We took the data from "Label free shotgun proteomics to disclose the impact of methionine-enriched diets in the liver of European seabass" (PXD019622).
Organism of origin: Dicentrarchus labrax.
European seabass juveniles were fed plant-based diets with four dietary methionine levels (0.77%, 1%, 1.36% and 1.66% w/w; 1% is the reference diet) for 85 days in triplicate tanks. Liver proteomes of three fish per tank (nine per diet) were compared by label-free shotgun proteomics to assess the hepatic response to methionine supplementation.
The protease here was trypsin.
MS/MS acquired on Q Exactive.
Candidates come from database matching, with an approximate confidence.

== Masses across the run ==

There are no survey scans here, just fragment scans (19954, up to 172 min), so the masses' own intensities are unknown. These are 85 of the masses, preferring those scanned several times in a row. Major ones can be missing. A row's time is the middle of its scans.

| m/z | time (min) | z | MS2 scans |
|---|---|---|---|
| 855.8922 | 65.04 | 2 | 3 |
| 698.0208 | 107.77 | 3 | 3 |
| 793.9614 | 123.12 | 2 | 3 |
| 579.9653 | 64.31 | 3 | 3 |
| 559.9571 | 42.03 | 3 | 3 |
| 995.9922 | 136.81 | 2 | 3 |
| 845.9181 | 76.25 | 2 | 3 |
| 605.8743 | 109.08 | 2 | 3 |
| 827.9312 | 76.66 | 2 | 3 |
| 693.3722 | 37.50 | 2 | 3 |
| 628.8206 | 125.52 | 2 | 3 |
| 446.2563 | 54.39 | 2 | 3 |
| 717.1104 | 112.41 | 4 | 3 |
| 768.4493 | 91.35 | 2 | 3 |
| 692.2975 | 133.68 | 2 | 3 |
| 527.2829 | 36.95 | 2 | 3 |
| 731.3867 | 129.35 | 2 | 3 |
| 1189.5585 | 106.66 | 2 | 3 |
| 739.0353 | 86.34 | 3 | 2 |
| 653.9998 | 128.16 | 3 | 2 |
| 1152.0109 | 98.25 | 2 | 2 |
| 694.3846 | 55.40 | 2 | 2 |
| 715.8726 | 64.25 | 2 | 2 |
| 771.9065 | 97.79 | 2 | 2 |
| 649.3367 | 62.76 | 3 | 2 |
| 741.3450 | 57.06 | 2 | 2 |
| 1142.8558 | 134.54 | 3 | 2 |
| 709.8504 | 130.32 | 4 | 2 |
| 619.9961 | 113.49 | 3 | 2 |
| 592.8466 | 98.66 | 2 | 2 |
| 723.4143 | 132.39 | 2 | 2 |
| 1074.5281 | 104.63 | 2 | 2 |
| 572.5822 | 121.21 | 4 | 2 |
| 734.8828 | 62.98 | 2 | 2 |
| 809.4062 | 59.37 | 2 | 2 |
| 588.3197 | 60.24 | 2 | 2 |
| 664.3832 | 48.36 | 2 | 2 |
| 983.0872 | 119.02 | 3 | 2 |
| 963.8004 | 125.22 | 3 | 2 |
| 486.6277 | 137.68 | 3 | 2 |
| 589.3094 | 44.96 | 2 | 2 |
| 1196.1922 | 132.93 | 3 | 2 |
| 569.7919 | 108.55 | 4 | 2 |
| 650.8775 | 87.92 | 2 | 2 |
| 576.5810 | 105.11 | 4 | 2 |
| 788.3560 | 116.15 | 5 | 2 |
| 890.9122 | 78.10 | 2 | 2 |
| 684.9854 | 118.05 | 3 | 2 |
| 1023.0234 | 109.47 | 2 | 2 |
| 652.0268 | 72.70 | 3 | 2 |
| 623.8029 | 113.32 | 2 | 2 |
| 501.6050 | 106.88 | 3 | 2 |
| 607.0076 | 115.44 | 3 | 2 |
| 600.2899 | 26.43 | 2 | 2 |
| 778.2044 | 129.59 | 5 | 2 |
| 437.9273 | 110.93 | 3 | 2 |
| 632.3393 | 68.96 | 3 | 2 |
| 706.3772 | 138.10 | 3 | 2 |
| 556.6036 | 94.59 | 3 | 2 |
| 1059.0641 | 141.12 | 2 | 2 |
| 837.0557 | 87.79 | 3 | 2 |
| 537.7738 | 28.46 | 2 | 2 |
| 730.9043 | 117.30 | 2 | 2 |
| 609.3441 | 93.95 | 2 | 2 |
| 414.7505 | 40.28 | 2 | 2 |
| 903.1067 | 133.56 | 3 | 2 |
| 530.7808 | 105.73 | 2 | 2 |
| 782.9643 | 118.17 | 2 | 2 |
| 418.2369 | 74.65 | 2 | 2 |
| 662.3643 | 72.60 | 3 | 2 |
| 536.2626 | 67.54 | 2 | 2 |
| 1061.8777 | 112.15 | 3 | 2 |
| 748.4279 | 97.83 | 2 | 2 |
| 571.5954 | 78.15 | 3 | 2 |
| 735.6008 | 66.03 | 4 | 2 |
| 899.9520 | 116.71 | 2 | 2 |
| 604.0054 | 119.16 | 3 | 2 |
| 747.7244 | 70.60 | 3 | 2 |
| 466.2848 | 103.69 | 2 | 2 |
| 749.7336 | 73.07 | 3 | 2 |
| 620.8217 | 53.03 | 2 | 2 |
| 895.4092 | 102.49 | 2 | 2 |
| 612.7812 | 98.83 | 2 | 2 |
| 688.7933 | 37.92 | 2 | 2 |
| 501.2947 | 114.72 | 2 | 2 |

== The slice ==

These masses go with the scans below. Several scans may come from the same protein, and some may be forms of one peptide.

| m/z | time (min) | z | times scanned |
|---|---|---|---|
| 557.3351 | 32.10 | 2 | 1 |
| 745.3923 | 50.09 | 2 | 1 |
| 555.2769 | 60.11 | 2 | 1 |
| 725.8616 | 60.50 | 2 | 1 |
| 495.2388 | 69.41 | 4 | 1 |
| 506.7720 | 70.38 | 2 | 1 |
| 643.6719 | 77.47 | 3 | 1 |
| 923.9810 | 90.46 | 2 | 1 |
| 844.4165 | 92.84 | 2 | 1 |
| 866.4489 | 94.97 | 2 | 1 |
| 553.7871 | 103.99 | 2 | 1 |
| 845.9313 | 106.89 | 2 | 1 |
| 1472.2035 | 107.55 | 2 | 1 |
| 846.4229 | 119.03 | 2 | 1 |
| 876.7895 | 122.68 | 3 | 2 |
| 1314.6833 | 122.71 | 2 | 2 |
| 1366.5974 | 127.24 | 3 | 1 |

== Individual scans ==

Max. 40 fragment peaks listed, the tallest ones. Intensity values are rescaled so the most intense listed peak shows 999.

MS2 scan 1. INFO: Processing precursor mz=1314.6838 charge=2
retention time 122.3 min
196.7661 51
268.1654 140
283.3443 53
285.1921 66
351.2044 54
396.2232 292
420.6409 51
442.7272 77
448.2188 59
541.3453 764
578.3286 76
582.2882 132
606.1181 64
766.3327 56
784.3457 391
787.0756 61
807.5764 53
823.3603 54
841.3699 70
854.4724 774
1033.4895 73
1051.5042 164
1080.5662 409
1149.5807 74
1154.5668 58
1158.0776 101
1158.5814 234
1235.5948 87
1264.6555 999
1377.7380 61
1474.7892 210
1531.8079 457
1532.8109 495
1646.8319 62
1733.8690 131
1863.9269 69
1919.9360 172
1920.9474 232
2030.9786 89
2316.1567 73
Candidate peptides:
1. LSIPGLQGESDGPLPSPEPSEPGLVR (confidence 90%)
Protein: a variant or close relative of Fatty acid synthase (A0A8P4GFA7)
Ions assigned: 541.35 y5, 854.47 y8, 1080.57 y10, 1264.66 y12, 1377.74 y13, 1474.79 y14, 1531.81 y15, 1646.83 y16, 1733.87 y17, 1919.94 y19, 1158.08 y23^2+, 1154.57 b12, 1149.58 y11-H2O, 2030.98 y20-NH3, 268.17 int. IPG, 396.22 int. PGLQ, 582.29 int. PGLQGE, 1158.58 y23^2+ 13C, 1532.81 y15 13C, 1920.95 y19 13C

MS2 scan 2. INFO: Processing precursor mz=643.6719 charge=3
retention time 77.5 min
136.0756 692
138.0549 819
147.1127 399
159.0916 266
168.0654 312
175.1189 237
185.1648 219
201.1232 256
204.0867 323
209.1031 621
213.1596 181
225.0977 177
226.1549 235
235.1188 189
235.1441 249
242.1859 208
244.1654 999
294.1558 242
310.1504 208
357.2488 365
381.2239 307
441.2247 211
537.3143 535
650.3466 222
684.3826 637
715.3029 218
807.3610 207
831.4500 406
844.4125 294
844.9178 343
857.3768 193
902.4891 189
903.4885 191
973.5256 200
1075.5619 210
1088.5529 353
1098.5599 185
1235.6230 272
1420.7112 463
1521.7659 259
Candidate peptides:
1. LKDISHFDAAFFGVHPK (confidence 99%)
Protein: Fatty acid synthase (A0A8P4GFA7)
Ions assigned: 147.11 y1, 244.17 y2, 381.22 y3, 537.31 y5, 684.38 y6, 831.45 y7, 902.49 y8, 973.53 y9, 1088.55 y10, 1235.62 y11, 844.41 y15^2+, 242.19 b2, 1098.56 b10, 226.15 y2-H2O, 294.16 int. GVH, 441.22 int. FGVH, 844.92 y15^2+ 13C, 903.49 y8 13C

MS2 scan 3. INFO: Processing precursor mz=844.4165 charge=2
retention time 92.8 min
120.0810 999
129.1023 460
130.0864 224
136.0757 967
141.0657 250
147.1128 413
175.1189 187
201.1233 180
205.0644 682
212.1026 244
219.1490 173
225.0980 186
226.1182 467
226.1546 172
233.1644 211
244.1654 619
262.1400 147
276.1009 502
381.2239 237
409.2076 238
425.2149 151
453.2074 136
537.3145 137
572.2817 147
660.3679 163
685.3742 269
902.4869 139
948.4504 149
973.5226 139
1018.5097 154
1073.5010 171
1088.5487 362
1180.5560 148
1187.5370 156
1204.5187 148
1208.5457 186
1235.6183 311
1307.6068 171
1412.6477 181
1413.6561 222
Against scan 2, the neutral mass is about 241.18 Da lighter. The peaks in common include that scan's y1, y2, y3, y5, y8, y9, y10 and y11.
Candidate peptides:
1. DISHFDAAFFGVHPK (confidence 99%)
Protein: Fatty acid synthase (A0A8P4GFA7)
Ions assigned: 147.11 y1, 244.17 y2, 381.22 y3, 537.31 y5, 902.49 y8, 973.52 y9, 1088.55 y10, 1235.62 y11, 453.21 b4, 1208.55 b11, 1307.61 b12, 129.10 y1-H2O, 130.09 y1-NH3, 226.15 y2-H2O, 201.12 a2, 425.21 a4, 120.08 immonium F
Further peaks fit a co-eluting peptide: M[Oxidation]GAPQNGMAEYLFDK (2+), giving 205.06 b2, 262.14 y2, 276.10 b3, 409.21 y3, 1073.50 y9, 1187.54 y10, 1412.65 y12

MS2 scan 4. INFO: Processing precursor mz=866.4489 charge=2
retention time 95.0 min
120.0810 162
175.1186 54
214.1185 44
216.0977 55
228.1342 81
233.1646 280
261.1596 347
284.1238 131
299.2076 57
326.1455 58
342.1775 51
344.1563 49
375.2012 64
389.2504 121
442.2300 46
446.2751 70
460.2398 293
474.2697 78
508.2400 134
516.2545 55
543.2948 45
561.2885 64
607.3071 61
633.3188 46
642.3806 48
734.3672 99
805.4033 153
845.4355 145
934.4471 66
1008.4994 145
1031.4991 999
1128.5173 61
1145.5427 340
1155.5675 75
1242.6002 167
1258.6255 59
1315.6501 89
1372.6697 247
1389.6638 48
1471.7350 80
Candidate peptides:
1. IFVGGLNPEATEDTIR (confidence 99%)
Protein: RRM domain-containing protein (LOC127364288, A0A8C4H6K0)
Ions assigned: 175.12 y1, 389.25 y3, 633.32 y5, 734.37 y6, 805.40 y7, 934.45 y8, 1031.50 y9, 516.25 y9^2+, 1145.54 y10, 1258.63 y11, 1315.65 y12, 1372.67 y13, 1471.74 y14, 261.16 b2, 474.27 b5, 1128.52 y10-NH3, 233.16 a2, 446.28 a5, 214.12 int. VGG, 228.13 int. LN, 342.18 int. GGLN, 120.08 immonium F

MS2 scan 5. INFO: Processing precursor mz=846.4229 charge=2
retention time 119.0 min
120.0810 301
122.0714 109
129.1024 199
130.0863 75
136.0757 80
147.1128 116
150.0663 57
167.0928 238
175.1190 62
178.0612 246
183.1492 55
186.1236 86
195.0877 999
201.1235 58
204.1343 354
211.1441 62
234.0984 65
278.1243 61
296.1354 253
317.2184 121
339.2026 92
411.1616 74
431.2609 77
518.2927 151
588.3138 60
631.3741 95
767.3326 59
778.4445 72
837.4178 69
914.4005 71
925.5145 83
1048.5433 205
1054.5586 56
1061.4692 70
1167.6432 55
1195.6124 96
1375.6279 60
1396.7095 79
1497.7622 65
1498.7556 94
Candidate peptides:
1. GHTN[Deamidated]NLEFFLSNIGK (confidence 95%)
2. GHTNN[Deamidated]LEFFLSNIGK (confidence 5%)
Protein: Fatty acid synthase (A0A8P4GFA7)
Ions assigned for the first candidate: 147.11 y1, 204.13 y2, 317.22 y3, 431.26 y4, 518.29 y5, 631.37 y6, 778.44 y7, 925.51 y8, 1054.56 y9, 1167.64 y10, 1396.71 y12, 1497.76 y13, 195.09 b2, 296.14 b3, 411.16 b4, 767.33 b7, 914.40 b8, 1061.47 b9, 1375.63 b12, 129.10 y1-H2O, 130.09 y1-NH3, 186.12 y2-H2O, 278.12 b3-H2O, 167.09 a2, 837.42 parent-H2O^2+, 201.12 int. LS, 120.08 immonium F, 1498.76 y13 13C

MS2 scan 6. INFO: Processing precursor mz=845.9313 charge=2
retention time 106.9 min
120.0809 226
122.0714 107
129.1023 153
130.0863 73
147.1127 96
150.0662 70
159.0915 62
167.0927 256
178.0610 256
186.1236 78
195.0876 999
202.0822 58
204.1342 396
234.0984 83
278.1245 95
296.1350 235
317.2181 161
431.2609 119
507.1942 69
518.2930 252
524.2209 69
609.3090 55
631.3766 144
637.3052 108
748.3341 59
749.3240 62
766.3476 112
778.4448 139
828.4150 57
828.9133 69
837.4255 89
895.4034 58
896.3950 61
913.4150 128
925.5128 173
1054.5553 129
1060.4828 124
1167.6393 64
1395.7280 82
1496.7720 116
Compared with scan 5, this peptide measures about 0.98 Da lighter. The peaks in common include scan 5's y3, y4, y5, y6, y7, y8, y9 and y10. Shifted by that mass: that scan's b7 to 766.35, b8 to 913.42, b9 to 1060.48, y12 to 1395.73, y13 to 1496.77.
Candidate peptides:
1. GHTNNLEFFLSNIGK (confidence 99%)
Protein: Fatty acid synthase (A0A8P4GFA7)
Ions assigned: 147.11 y1, 204.13 y2, 317.22 y3, 431.26 y4, 518.29 y5, 631.38 y6, 778.44 y7, 925.51 y8, 1054.56 y9, 1167.64 y10, 1395.73 y12, 1496.77 y13, 195.09 b2, 296.14 b3, 524.22 b5, 637.31 b6, 766.35 b7, 913.42 b8, 1060.48 b9, 129.10 y1-H2O, 130.09 y1-NH3, 186.12 y2-H2O, 278.12 b3-H2O, 507.19 b5-NH3, 748.33 b7-H2O, 749.32 b7-NH3, 895.40 b8-H2O, 896.40 b8-NH3, 167.09 a2, 609.31 a6, 202.08 int. SN, 120.08 immonium F

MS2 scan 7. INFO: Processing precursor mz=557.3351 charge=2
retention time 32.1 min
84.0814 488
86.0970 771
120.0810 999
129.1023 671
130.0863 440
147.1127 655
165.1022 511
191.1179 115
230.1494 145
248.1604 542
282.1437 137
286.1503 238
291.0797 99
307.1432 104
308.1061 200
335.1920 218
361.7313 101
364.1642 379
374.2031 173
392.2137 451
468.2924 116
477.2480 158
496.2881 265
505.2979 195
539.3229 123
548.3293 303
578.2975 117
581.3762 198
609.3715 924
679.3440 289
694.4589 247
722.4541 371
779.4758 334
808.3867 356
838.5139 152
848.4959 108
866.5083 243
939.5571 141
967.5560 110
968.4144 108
Candidate peptides:
1. REPLLIGSTK (confidence 99%)
Protein: Fatty acid synthase (A0A8P4GFA7)
Ions assigned: 147.11 y1, 248.16 y2, 335.19 y3, 392.21 y4, 505.30 y5, 286.15 b2, 496.29 b4, 609.37 b5, 722.45 b6, 361.73 b6^2+, 779.48 b7, 866.51 b8, 967.56 b9, 129.10 y1-H2O, 130.09 y1-NH3, 230.15 y2-H2O, 374.20 y4-H2O, 939.56 y9-H2O, 848.50 b8-H2O, 468.29 a4, 581.38 a5, 694.46 a6, 838.51 a8, 548.33 parent-H2O^2+, 84.08 immonium K-NH3, 86.10 immonium L/I
Further peaks fit a co-eluting peptide: FC[Carbamidomethyl]ETTIGC[Carbamidomethyl]K (2+), giving 307.14 y2, 308.11 b2, 364.16 y3, 477.25 y4, 578.30 y5, 679.34 y6, 808.39 y7, 968.41 y8

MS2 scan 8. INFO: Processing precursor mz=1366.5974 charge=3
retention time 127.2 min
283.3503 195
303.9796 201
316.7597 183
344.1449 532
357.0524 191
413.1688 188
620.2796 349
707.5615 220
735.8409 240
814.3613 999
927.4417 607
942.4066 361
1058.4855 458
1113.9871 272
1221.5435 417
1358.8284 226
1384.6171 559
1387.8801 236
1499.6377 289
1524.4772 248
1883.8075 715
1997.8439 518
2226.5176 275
Candidate peptides:
1. VEDFSSGSGGSNSATVYNIDINPESADYYMIGHC[Carbamidomethyl]IDGR (confidence 90%)
Protein: Fatty acid synthase (A0A8P4GFA7)
Ions assigned: 620.28 y5, 814.36 y7, 927.44 y8, 1058.49 y9, 1221.54 y10, 1384.62 y11, 1499.64 y12, 1883.81 y16, 942.41 y16^2+, 1997.84 y17, 344.14 b3

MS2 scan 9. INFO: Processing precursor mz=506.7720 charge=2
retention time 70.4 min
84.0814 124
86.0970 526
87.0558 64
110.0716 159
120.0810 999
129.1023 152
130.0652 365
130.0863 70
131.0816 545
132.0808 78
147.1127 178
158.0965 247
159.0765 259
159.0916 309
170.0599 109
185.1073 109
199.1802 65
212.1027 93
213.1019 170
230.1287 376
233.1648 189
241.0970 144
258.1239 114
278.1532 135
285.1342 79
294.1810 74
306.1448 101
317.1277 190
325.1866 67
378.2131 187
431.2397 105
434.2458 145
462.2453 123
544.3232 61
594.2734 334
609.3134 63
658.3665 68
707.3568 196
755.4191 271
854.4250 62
Candidate peptides:
1. WAPNLHFK (confidence 99%)
Protein: Fatty acid synthase (A0A8P4GFA7)
Ions assigned: 147.11 y1, 294.18 y2, 431.24 y3, 544.32 y4, 658.37 y5, 755.42 y6, 378.21 y6^2+, 258.12 b2, 129.10 y1-H2O, 130.09 y1-NH3, 230.13 a2, 212.10 int. PN, 285.13 int. HF, 325.19 int. PNL, 462.25 int. PNLH, 609.31 int. PNLHF, 84.08 immonium K-NH3, 86.10 immonium L/I, 87.06 immonium N, 110.07 immonium H, 120.08 immonium F, 159.09 immonium W

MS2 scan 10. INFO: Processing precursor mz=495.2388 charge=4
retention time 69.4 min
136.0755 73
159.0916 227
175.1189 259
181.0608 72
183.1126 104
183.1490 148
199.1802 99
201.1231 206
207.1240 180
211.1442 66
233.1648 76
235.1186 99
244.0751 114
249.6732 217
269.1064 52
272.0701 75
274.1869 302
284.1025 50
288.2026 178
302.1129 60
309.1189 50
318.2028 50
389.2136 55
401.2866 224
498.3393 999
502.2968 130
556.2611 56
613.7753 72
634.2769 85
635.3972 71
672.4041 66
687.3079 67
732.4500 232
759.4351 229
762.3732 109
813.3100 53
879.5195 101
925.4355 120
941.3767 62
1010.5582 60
Candidate peptides:
1. QC[Carbamidomethyl]QNWNHMFPHPIIR (confidence 99%)
Protein: Prothrombin (f2, A0A8C4GZK5)
Ions assigned: 175.12 y1, 288.20 y2, 401.29 y3, 498.34 y4, 249.67 y4^2+, 635.40 y5, 318.20 y5^2+, 732.45 y6, 879.52 y7, 1010.56 y8, 925.44 y14^2+, 272.07 b2-NH3, 813.31 b6-H2O, 183.15 int. PI-CO, 207.12 int. PH-CO, 211.14 int. PI, 235.12 int. PH, 269.11 int. HM, 159.09 immonium W

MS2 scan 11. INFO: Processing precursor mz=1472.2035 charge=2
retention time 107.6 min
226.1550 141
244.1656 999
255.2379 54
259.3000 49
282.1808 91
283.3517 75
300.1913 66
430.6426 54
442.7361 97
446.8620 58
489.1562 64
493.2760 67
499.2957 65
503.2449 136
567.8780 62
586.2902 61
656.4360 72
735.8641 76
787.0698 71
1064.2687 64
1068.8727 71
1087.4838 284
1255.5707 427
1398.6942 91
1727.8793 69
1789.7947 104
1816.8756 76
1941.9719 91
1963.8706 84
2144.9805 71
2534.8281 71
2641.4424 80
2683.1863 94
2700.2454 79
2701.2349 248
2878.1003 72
Candidate peptides:
1. VSILEDAALDSFHSQISQQAANDSGDPK (confidence 60%)
Protein: Fatty acid synthase (A0A8P4GFA7), if the peptide is right
Ions assigned: 244.17 y2, 503.24 y5, 2144.98 y20, 300.19 b3, 1398.69 b13, 1941.97 b18, 2700.25 b26, 226.16 y2-H2O, 282.18 b3-H2O, 2683.19 b26-NH3, 2701.23 b26 13C

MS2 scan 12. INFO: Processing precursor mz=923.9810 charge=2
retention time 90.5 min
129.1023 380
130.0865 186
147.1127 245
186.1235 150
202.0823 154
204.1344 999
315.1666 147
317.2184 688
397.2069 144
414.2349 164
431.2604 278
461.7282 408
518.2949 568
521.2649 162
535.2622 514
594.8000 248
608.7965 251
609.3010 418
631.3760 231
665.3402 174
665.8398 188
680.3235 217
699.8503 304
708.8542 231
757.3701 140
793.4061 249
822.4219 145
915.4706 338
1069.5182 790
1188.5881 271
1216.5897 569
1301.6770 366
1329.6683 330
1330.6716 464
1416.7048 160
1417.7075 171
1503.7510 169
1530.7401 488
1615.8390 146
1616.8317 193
Relative to scan 6, the neutral mass is about 156.10 Da heavier. The peaks in common include scan 6's y1, y2, y3, y4, y5 and y6. Shifted by that mass: that scan's b5 to 680.32 (b6 here), b6 to 793.41 (b7 here), b8 to 1069.52 (b9 here), b9 to 1216.59 (b10 here).
Candidate peptides:
1. RGHTNNLEFFLSNIGK (confidence 99%)
Protein: Fatty acid synthase (A0A8P4GFA7)
Ions assigned: 147.11 y1, 204.13 y2, 317.22 y3, 431.26 y4, 518.29 y5, 631.38 y6, 680.32 b6, 793.41 b7, 461.73 b8^2+, 1069.52 b9, 535.26 b9^2+, 1216.59 b10, 608.80 b10^2+, 1329.67 b11, 665.34 b11^2+, 1416.70 b12, 708.85 b12^2+, 1530.74 b13, 822.42 b14^2+, 129.10 y1-H2O, 130.09 y1-NH3, 186.12 y2-H2O, 414.23 y4-NH3, 699.85 b12-H2O^2+, 757.37 b13-NH3^2+, 1188.59 a10, 1301.68 a11, 915.47 parent-NH3^2+, 202.08 int. SN, 315.17 int. LSN, 665.84 b11^2+ 13C, 1330.67 b11 13C, 1417.71 b12 13C

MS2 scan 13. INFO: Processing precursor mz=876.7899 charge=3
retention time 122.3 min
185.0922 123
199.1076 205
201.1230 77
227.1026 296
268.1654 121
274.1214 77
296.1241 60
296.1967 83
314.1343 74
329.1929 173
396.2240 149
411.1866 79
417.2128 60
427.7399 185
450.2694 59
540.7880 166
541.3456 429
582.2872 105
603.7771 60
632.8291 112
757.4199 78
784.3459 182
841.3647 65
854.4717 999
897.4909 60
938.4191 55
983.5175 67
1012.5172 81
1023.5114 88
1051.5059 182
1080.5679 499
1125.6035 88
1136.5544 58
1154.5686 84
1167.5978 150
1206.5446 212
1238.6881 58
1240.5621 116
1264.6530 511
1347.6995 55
The same neutral mass as scan 1, in a different charge state and at about the same time. Recurring here: scan 1's b12, y5, y8, y10 and y12.
Candidate peptides:
1. LSIPGLQGESDGPLPSPEPSEPGLVR (confidence 90%)
Protein: a variant or close relative of Fatty acid synthase (A0A8P4GFA7)
Ions assigned: 541.35 y5, 757.42 y7, 854.47 y8, 427.74 y8^2+, 983.52 y9, 1080.57 y10, 540.79 y10^2+, 1167.60 y11, 1264.65 y12, 632.83 y12^2+, 201.12 b2, 1154.57 b12, 296.20 b3-H2O, 450.27 b5-H2O, 1136.55 b12-H2O, 185.09 int. PS, 199.11 int. PE-CO, 227.10 int. PE, 268.17 int. IPG, 296.12 int. SPE-H2O, 314.13 int. SPE, 396.22 int. PGLQ, 411.19 int. PSPE, 582.29 int. PGLQGE

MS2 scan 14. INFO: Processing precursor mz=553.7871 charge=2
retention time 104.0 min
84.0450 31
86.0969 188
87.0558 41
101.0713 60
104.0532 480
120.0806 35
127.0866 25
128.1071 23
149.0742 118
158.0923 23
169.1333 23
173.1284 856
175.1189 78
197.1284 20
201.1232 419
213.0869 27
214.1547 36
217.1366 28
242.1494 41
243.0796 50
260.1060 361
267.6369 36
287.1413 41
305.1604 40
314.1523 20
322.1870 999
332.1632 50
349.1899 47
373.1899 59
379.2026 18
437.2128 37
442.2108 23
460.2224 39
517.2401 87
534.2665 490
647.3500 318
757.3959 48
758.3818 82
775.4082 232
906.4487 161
Candidate peptides:
1. SLMQLPDFR (confidence 99%)
Protein: Fatty acid synthase (A0A8P4GFA7)
Ions assigned: 175.12 y1, 322.19 y2, 437.21 y3, 534.27 y4, 267.64 y4^2+, 647.35 y5, 775.41 y6, 906.45 y7, 201.12 b2, 332.16 b3, 460.22 b4, 158.09 y1-NH3, 305.16 y2-NH3, 517.24 y4-NH3, 757.40 y6-H2O, 758.38 y6-NH3, 379.20 y6-H2O^2+, 314.15 b3-H2O, 442.21 b4-H2O, 173.13 a2, 213.09 int. PD, 214.15 int. QL-CO, 242.15 int. QL, 260.11 int. MQ, 373.19 int. LMQ, 84.05 immonium Q-NH3, 86.10 immonium L/I, 101.07 immonium Q, 104.05 immonium M, 120.08 immonium F

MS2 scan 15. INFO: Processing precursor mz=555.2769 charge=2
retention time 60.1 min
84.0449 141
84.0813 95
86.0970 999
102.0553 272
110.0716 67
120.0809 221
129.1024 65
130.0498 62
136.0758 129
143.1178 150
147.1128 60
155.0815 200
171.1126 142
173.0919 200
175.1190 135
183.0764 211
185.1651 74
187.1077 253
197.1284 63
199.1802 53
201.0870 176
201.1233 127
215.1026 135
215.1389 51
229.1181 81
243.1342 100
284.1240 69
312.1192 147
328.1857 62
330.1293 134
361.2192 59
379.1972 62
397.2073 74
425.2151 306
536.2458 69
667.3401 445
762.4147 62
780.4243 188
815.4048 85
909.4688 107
Candidate peptides:
1. EAELLESYR (confidence 99%)
Protein: Prothrombin (f2, A0A8C4GZK5)
Ions assigned: 175.12 y1, 425.22 y3, 667.34 y5, 780.42 y6, 909.47 y7, 201.09 b2, 330.13 b3, 536.25 y4-H2O, 762.41 y6-H2O, 183.08 b2-H2O, 312.12 b3-H2O, 102.06 a1, 173.09 a2, 215.14 int. EL-CO, 243.13 int. EL, 84.04 immonium E-H2O, 86.10 immonium L/I, 136.08 immonium Y

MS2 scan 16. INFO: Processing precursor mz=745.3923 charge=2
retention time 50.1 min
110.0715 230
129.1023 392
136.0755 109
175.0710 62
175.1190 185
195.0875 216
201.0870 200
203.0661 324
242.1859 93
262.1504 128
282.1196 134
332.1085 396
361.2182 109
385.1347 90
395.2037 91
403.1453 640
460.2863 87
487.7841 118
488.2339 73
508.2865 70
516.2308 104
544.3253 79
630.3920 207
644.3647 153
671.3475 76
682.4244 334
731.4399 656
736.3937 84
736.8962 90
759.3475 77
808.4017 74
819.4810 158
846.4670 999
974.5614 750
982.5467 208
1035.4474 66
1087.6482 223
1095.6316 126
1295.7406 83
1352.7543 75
Candidate peptides:
1. SDEALKDTGLVVSR (confidence 90%)
Protein: Fatty acid synthase (A0A8P4GFA7)
Ions assigned: 175.12 y1, 262.15 y2, 361.22 y3, 460.29 y4, 630.39 y6, 731.44 y7, 846.47 y8, 974.56 y9, 487.78 y9^2+, 1087.65 y10, 544.33 y10^2+, 644.36 y12^2+, 203.07 b2, 332.11 b3, 403.15 b4, 516.23 b5, 759.35 b7, 385.13 b4-H2O, 175.07 a2, 488.23 a5, 736.39 parent-H2O^2+, 201.09 int. EA, 242.19 int. LK, 736.90 parent-H2O^2+ 13C

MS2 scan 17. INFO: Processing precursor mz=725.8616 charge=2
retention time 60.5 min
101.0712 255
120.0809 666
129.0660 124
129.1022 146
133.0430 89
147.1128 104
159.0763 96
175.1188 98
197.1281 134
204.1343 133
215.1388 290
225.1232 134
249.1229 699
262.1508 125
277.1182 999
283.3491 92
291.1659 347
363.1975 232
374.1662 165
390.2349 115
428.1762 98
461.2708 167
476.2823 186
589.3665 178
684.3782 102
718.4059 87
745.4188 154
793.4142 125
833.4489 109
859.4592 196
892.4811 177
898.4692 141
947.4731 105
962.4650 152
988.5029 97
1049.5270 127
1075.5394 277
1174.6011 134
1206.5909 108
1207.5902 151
Candidate peptides:
1. FEVSENGNLAVSGK (confidence 99%)
Protein: Fatty acid synthase (A0A8P4GFA7)
Ions assigned: 147.11 y1, 204.13 y2, 291.17 y3, 390.23 y4, 461.27 y5, 745.42 y8, 859.46 y9, 988.50 y10, 1075.54 y11, 1174.60 y12, 277.12 b2, 129.10 y1-H2O, 249.12 a2, 120.08 immonium F

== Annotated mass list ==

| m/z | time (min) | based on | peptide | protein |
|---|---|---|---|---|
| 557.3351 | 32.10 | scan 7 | REPLLIGSTK | Fatty acid synthase (A0A8P4GFA7) |
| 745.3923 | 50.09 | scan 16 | SDEALKDTGLVVSR | Fatty acid synthase (A0A8P4GFA7) |
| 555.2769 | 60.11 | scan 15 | EAELLESYR | Prothrombin (A0A8C4GZK5) |
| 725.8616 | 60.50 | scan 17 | FEVSENGNLAVSGK | Fatty acid synthase (A0A8P4GFA7) |
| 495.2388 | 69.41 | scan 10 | QC[Carbamidomethyl]QNWNHMFPHPIIR | Prothrombin (A0A8C4GZK5) |
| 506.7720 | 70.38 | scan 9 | WAPNLHFK | Fatty acid synthase (A0A8P4GFA7) |
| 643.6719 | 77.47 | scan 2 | LKDISHFDAAFFGVHPK | Fatty acid synthase (A0A8P4GFA7) |
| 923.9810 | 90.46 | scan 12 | RGHTNNLEFFLSNIGK | Fatty acid synthase (A0A8P4GFA7) |
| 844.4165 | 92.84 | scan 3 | DISHFDAAFFGVHPK | Fatty acid synthase (A0A8P4GFA7) |
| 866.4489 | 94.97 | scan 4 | IFVGGLNPEATEDTIR | RRM domain-containing protein (A0A8C4H6K0) |
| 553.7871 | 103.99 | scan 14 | SLMQLPDFR | Fatty acid synthase (A0A8P4GFA7) |
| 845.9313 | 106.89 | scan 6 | GHTNNLEFFLSNIGK | Fatty acid synthase (A0A8P4GFA7) |
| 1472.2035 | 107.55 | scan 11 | VSILEDAALDSFHSQISQQAANDSGDPK (uncertain) | Fatty acid synthase (A0A8P4GFA7), if the peptide is right |
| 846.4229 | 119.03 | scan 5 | GHTN[Deamidated]NLEFFLSNIGK (site uncertain) | Fatty acid synthase (A0A8P4GFA7) |
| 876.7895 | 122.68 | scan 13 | LSIPGLQGESDGPLPSPEPSEPGLVR | a variant or close relative of Fatty acid synthase (A0A8P4GFA7) |
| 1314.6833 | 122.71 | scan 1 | LSIPGLQGESDGPLPSPEPSEPGLVR | a variant or close relative of Fatty acid synthase (A0A8P4GFA7) |
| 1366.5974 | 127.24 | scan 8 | VEDFSSGSGGSNSATVYNIDINPESADYYMIGHC[Carbamidomethyl]IDGR | Fatty acid synthase (A0A8P4GFA7) |

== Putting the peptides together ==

- Scans 1, 2, 3, 5, 6, 7, 8, 9, 12, 13, 14, 16 and 17: 11 peptides of Fatty acid synthase (A0A8P4GFA7) or of its close relatives. Scan 11 may belong here too.
- Scans 10 and 15: 2 peptides of Prothrombin (f2, A0A8C4GZK5). These scans cover residues 132-146 and 346-354 of its 619 residues.